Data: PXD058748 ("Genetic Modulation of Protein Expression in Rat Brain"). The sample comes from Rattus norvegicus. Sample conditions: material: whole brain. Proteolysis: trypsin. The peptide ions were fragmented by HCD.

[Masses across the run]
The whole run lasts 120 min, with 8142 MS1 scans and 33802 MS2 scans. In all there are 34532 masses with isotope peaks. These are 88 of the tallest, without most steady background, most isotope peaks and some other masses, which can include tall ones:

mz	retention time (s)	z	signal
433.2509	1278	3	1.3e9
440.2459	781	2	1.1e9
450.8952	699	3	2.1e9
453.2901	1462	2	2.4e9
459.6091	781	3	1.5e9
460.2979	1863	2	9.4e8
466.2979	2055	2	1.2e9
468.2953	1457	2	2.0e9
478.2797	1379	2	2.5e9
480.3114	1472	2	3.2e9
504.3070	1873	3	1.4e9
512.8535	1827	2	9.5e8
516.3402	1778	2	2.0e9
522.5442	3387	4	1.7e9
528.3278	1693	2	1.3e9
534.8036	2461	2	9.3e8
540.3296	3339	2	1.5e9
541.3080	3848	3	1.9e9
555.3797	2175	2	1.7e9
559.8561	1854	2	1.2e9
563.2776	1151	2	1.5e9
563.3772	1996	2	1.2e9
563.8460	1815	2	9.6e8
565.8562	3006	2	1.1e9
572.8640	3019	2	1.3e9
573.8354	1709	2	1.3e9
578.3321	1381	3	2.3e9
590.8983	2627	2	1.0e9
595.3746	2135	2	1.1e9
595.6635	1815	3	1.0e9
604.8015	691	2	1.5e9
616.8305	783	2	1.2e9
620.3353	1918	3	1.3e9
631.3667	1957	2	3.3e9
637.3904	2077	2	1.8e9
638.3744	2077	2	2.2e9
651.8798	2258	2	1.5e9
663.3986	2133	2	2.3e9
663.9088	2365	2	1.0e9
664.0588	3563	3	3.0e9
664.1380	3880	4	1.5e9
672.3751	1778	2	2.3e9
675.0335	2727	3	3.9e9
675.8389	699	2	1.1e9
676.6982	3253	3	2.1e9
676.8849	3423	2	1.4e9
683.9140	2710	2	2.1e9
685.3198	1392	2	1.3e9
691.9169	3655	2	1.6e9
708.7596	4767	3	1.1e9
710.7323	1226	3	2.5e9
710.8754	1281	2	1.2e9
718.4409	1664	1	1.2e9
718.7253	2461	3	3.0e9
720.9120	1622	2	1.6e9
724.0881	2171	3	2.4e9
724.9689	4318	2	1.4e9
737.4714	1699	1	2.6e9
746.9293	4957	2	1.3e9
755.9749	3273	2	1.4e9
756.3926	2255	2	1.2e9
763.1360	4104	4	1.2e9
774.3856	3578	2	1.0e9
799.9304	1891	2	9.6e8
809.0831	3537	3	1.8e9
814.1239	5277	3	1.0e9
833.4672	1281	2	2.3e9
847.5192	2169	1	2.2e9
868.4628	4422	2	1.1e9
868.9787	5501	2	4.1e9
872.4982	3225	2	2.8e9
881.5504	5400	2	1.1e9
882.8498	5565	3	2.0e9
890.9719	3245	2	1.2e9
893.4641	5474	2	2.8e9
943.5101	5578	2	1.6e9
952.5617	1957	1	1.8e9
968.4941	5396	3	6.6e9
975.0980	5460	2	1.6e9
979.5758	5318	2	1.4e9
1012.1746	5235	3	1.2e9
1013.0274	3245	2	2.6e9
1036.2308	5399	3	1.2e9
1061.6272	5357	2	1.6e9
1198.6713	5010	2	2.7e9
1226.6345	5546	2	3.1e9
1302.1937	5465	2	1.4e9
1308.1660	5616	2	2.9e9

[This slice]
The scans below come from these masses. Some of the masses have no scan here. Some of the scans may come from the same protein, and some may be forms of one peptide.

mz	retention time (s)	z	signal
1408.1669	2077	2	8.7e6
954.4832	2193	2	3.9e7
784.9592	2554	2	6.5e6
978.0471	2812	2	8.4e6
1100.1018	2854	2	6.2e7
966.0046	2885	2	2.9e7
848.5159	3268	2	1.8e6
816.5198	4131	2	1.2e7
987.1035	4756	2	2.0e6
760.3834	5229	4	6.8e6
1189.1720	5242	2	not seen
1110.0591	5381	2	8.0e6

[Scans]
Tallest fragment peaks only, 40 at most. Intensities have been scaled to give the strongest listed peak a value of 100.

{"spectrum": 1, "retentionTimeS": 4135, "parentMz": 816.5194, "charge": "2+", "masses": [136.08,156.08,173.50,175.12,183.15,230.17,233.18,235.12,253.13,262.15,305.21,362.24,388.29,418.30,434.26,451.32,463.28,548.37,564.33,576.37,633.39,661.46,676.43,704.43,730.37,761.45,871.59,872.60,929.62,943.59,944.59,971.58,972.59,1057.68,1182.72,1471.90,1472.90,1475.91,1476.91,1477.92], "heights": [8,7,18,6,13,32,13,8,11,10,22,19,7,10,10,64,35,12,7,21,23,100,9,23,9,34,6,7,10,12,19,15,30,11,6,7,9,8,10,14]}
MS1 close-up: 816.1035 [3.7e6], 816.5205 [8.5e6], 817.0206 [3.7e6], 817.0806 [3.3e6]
Assignments: {"y1": 451.32, "y3": 661.46, "y5": 871.59, "b1": 362.24, "b2": 463.28, "b3": 576.37, "b4": 633.39, "b5": 704.43, "b6": 761.45, "b8": 971.58, "a3": 548.37, "a5": 676.43, "a8": 943.59, "intact tag": 305.21}
Sequence: (+304.21)-GTIGAGPIPIK(+304.21)
Probability: 99%
Other possibilities: none
Protein: MTSS I-BAR domain containing 1 (Mtss1, A0ABK0LKU5)

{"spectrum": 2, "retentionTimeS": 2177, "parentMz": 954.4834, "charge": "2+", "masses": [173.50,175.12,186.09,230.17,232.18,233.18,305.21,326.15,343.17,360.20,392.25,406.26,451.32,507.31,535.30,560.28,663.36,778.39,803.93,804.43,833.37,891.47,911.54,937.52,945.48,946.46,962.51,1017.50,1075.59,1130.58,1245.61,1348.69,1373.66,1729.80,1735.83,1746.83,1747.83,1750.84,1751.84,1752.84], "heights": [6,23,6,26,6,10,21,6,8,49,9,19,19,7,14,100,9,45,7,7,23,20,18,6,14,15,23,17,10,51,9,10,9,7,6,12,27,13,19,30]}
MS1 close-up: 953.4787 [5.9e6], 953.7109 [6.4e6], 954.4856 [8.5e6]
Assignments: {"y1": 175.12, "y3": 360.20, "y5": 560.28, "y8": 833.37, "y9": 946.46, "y10": 1017.50, "y11": 1130.58, "y12": 1245.61, "y13": 1373.66, "b1": 406.26, "b2": 535.30, "b3": 663.36, "b4": 778.39, "b5": 891.47, "b6": 962.51, "b7": 1075.59, "b10": 1348.69, "y3-NH3": 343.17, "a2": 507.31, "p-H2O^2": 945.48, "internal GQ": 186.09, "intact tag": 305.21}
Sequence: (+304.21)-TEQDLALGTDAEGQR
Probability: 99%
Other possibilities: none
Protein: Syntaxin binding protein 3 (Stxbp3, Q99PV2)

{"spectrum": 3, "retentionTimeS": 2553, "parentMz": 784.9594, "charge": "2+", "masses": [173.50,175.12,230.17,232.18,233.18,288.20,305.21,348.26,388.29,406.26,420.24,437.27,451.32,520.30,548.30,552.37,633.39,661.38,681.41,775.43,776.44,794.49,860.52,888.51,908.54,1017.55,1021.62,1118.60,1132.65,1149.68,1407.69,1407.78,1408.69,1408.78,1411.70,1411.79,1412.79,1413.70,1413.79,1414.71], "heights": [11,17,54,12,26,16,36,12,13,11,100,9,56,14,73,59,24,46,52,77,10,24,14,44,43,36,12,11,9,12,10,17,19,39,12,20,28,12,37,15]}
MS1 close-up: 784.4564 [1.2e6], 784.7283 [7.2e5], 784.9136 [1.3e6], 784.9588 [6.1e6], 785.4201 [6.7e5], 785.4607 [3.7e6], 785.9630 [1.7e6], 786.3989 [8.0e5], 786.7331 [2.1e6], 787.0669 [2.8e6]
Assignments: {"y1": 451.32, "y2": 552.37, "y3": 681.41, "y4": 794.49, "y5": 908.54, "y6": 1021.62, "y7": 1149.68, "b1": 420.24, "b2": 548.30, "b3": 661.38, "b4": 775.43, "b5": 888.51, "b6": 1017.55, "b7": 1118.60, "y7-NH3": 1132.65, "a2": 520.30, "a3": 633.39, "a5": 860.52, "p-NH3^2": 776.44, "intact tag": 305.21}
Sequence: (+304.21)-DQINIETK(+304.21)
Probability: 99%
Other possibilities: none
Protein: UPF2, regulator of nonsense mediated mRNA decay (Upf2, A0ABK0L3P4)

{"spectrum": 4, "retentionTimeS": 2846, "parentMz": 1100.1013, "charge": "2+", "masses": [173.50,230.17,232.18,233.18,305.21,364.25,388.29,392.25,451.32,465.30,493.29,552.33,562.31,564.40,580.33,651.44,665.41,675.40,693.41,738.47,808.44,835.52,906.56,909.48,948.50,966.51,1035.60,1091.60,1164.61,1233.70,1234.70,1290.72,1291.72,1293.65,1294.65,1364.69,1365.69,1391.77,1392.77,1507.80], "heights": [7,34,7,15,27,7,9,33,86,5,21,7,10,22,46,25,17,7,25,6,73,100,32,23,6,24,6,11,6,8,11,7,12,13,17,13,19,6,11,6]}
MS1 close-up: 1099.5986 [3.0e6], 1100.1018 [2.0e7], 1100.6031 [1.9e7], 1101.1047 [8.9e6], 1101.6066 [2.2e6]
Assignments: {"y1": 451.32, "y2": 564.40, "y3": 651.44, "y4": 738.47, "y5": 835.52, "y6": 906.56, "y7": 1035.60, "y9": 1233.70, "y10": 1290.72, "y11": 1391.77, "b1": 392.25, "b2": 493.29, "b3": 580.33, "b4": 693.41, "b5": 808.44, "b6": 909.48, "b7": 966.51, "b9": 1164.61, "b10": 1293.65, "b11": 1364.69, "b3-H2O": 562.31, "b4-H2O": 675.40, "b7-H2O": 948.50, "a1": 364.25, "a2": 465.30, "a3": 552.33, "a4": 665.41, "p-NH3^2": 1091.60, "intact tag": 305.21, "y9 isotope": 1234.70, "b10 isotope": 1294.65, "b11 isotope": 1365.69, "y11 isotope": 1392.77}
Sequence: (+304.21)-STSIDTGPTEAPSSLK(+304.21)
Probability: 99%
Other possibilities: none
Protein: Intersectin-1 (Itsn1, Q9WVE9)

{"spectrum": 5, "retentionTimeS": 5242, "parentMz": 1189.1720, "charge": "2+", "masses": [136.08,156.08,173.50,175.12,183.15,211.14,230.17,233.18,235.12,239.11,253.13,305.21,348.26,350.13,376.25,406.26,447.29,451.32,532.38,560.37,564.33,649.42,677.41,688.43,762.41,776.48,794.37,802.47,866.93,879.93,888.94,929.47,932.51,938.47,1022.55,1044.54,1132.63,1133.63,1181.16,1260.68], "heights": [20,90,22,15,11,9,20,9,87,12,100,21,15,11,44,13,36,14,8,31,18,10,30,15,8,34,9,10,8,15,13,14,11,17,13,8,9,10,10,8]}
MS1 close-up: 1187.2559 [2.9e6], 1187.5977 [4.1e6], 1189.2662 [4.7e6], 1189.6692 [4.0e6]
Assignments: {"y1": 175.12, "y8": 762.41, "y10": 932.51, "y12": 1132.63, "y13": 1260.68, "b1": 376.25, "b2": 447.29, "b3": 560.37, "b4": 688.43, "b5": 802.47, "a1": 348.26, "a3": 532.38, "intact tag": 305.21, "y12 isotope": 1133.63}
Sequence: (+304.21)-AALQNTTLQSLGLTGGSATIR
Probability: 99%
Other possibilities: none
Protein: Tether containing UBX domain for GLUT4 (Aspscr1, A6HLH6)

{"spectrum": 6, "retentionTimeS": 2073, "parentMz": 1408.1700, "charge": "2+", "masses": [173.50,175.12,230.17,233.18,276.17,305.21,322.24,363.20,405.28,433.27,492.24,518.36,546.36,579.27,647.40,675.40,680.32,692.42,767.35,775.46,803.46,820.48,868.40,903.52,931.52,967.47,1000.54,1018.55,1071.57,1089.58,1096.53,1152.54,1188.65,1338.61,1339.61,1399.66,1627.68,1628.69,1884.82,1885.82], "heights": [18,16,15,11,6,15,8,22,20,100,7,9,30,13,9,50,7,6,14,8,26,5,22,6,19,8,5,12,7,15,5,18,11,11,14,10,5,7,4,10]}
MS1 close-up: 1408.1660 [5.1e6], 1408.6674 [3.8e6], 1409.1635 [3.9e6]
Assignments: {"y1": 175.12, "y2": 276.17, "y3": 363.20, "y4": 492.24, "y5": 579.27, "y6": 680.32, "y7": 767.35, "y8": 868.40, "y9": 967.47, "y11": 1152.54, "y13": 1338.61, "y15": 1627.68, "y18": 1884.82, "b1": 433.27, "b2": 546.36, "b3": 675.40, "b4": 803.46, "b5": 931.52, "b6": 1018.55, "b7": 1089.58, "b8": 1188.65, "b6-H2O": 1000.54, "b7-H2O": 1071.57, "a1": 405.28, "a2": 518.36, "a3": 647.40, "a4": 775.46, "a5": 903.52, "p-NH3^2": 1399.66, "intact tag": 305.21, "y13 isotope": 1339.61, "y15 isotope": 1628.69}
Sequence: (+304.21)-QLEQQSAVC(+57.02)EGEGQVTSTSESTR
Probability: 99%
Other possibilities: none
Protein: non-specific serine/threonine protein kinase (Slk, A6JHQ8)

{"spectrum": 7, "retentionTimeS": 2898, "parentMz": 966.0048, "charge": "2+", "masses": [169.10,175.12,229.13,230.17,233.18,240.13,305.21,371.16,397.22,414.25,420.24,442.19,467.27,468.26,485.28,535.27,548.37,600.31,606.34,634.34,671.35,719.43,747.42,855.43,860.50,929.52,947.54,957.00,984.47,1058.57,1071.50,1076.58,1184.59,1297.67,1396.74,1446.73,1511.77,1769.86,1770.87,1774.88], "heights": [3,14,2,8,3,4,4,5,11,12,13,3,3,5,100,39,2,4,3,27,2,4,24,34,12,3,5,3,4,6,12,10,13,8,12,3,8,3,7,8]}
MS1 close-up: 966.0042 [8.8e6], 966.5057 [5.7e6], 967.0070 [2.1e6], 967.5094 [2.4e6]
Assignments: {"y1": 175.12, "y4": 414.25, "y5": 485.28, "y6": 600.31, "y7": 671.35, "y9": 855.43, "y10": 984.47, "y11": 1071.50, "y12": 1184.59, "y13": 1297.67, "y14": 1396.74, "y15": 1511.77, "b1": 420.24, "b2": 535.27, "b3": 634.34, "b4": 747.42, "b5": 860.50, "b6": 947.54, "b7": 1076.58, "b11": 1446.73, "y2-NH3": 229.13, "y4-NH3": 397.22, "y5-NH3": 468.26, "b6-H2O": 929.52, "b7-H2O": 1058.57, "a3": 606.34, "a4": 719.43, "p-H2O^2": 957.00, "internal AP": 169.10, "internal APA": 240.13, "internal PSAD": 371.16, "internal PSADA": 442.19, "intact tag": 305.21}
Sequence: (+304.21)-DDVILSEPSADAPAAR
Probability: 99%
Other possibilities: none
Protein: Integral membrane protein 2B (Itm2b, Q5XIE8)

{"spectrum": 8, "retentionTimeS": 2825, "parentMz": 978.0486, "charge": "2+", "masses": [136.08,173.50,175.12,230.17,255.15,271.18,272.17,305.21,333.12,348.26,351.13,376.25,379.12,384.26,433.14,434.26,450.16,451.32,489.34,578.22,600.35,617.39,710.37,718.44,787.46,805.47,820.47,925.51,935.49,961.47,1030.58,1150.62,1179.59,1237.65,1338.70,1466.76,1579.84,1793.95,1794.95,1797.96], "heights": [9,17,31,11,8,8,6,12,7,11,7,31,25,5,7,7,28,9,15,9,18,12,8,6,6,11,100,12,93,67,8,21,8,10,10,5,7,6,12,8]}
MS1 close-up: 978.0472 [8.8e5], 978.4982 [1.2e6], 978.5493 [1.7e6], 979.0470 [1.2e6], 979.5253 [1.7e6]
Assignments: {"y1": 175.12, "y2": 272.17, "y6": 600.35, "y9": 925.51, "y11": 1150.62, "y12": 1237.65, "y13": 1338.70, "y14": 1466.76, "y15": 1579.84, "b1": 376.25, "b2": 489.34, "b3": 617.39, "b4": 718.44, "b5": 805.47, "b7": 1030.58, "y2-NH3": 255.15, "b5-H2O": 787.46, "a1": 348.26, "intact tag": 305.21}
Sequence: (+304.21)-ALQTSPQPVEGTGLPR
Probability: 99%
Other possibilities: none
Protein: Inositol hexakisphosphate and diphosphoinositol-pentakisphosphate kinase 1 (Ppip5k1, P0C644)

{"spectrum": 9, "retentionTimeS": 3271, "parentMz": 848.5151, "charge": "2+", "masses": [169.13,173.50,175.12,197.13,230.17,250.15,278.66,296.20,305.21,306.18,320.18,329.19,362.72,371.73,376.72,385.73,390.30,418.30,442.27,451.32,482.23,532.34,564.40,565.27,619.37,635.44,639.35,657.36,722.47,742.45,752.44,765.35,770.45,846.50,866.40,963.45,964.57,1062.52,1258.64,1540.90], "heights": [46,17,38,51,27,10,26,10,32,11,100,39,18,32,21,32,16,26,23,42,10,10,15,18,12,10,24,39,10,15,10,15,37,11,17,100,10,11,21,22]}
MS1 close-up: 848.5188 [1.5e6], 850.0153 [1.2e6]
Assignments: {"y1": 451.32, "y2": 564.40, "y3": 635.44, "y4": 722.47, "y6": 964.57, "b1": 418.30, "b2": 532.34, "b3": 619.37, "b5": 846.50, "a1": 390.30, "intact tag": 305.21}
Sequence: (+304.21)-INSLNQSALK(+304.21)
Probability: 99%
Other possibilities: none
Protein: KIF-binding protein (Kifbp, Q4G074)

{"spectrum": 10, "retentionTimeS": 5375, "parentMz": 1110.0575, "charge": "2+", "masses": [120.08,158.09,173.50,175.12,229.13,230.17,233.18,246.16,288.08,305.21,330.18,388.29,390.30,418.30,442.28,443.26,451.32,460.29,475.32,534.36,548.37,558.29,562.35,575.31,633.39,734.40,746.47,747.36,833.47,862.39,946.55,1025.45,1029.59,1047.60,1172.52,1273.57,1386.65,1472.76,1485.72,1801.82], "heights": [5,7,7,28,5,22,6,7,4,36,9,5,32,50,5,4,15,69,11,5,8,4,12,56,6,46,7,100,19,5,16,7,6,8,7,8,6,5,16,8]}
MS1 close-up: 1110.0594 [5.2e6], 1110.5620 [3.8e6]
Assignments: {"y1": 175.12, "y2": 246.16, "y4": 460.29, "y5": 575.31, "y7": 747.36, "y8": 862.39, "y9": 1025.45, "y10": 1172.52, "y11": 1273.57, "y12": 1386.65, "y13": 1485.72, "y17": 1801.82, "b1": 418.30, "b2": 475.32, "b3": 562.35, "b5": 734.40, "b6": 833.47, "b7": 946.55, "b8": 1047.60, "b11": 1472.76, "y1-NH3": 158.09, "y2-NH3": 229.13, "y3-NH3": 330.18, "y4-H2O": 442.28, "y4-NH3": 443.26, "y5-NH3": 558.29, "b8-H2O": 1029.59, "a1": 390.30, "a3": 534.36, "internal DGD": 288.08, "imm. F": 120.08, "intact tag": 305.21}
Sequence: (+304.21)-IGSGDVLTFYDGDDLTAR
Probability: 99%
Other possibilities: none
Protein: Seizure related 6 homolog (Sez6, F1MA42)

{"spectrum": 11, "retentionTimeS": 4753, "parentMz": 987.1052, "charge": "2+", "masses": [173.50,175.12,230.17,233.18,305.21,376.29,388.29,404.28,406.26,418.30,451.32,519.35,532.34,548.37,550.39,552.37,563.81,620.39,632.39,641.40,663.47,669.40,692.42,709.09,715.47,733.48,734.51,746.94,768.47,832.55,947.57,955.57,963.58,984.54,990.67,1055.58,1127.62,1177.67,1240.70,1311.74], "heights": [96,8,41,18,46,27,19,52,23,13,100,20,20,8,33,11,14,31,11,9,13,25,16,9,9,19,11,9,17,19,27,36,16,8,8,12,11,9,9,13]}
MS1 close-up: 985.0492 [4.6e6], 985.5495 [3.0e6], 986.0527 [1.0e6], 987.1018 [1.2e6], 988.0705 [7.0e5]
Assignments: {"y1": 451.32, "y2": 550.39, "y3": 663.47, "y4": 734.51, "b1": 404.28, "b2": 532.34, "b3": 669.40, "b4": 768.47, "b6": 984.54, "b7": 1055.58, "b8^2": 563.81, "a1": 376.29, "a3": 641.40, "intact tag": 305.21}
Sequence: (+304.21)-VQHVTDAALAIVK(+304.21)
Probability: 99%
Other possibilities: none
Protein: Acylglycerol kinase, mitochondrial (Agk, D3Z9L0)

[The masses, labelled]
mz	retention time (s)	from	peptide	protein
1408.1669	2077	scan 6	(+304.21)-QLEQQSAVC(+57.02)EGEGQVTSTSESTR	Slk
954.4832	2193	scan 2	(+304.21)-TEQDLALGTDAEGQR	Stxbp3
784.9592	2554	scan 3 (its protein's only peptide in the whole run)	(+304.21)-DQINIETK(+304.21)	Upf2 (rests on one peptide)
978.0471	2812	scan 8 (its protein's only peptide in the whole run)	(+304.21)-ALQTSPQPVEGTGLPR	Ppip5k1 (rests on one peptide)
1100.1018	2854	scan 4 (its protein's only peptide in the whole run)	(+304.21)-STSIDTGPTEAPSSLK(+304.21)	Itsn1 (rests on one peptide)
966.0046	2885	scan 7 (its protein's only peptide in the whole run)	(+304.21)-DDVILSEPSADAPAAR	Itm2b (rests on one peptide)
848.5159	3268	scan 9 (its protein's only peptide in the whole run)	(+304.21)-INSLNQSALK(+304.21)	Kifbp (rests on one peptide)
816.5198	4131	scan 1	(+304.21)-GTIGAGPIPIK(+304.21)	Mtss1
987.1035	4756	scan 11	(+304.21)-VQHVTDAALAIVK(+304.21)	Agk
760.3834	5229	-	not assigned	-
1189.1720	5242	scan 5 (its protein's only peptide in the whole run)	(+304.21)-AALQNTTLQSLGLTGGSATIR	Aspscr1 (rests on one peptide)
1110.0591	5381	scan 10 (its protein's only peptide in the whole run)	(+304.21)-IGSGDVLTFYDGDDLTAR	Sez6 (rests on one peptide)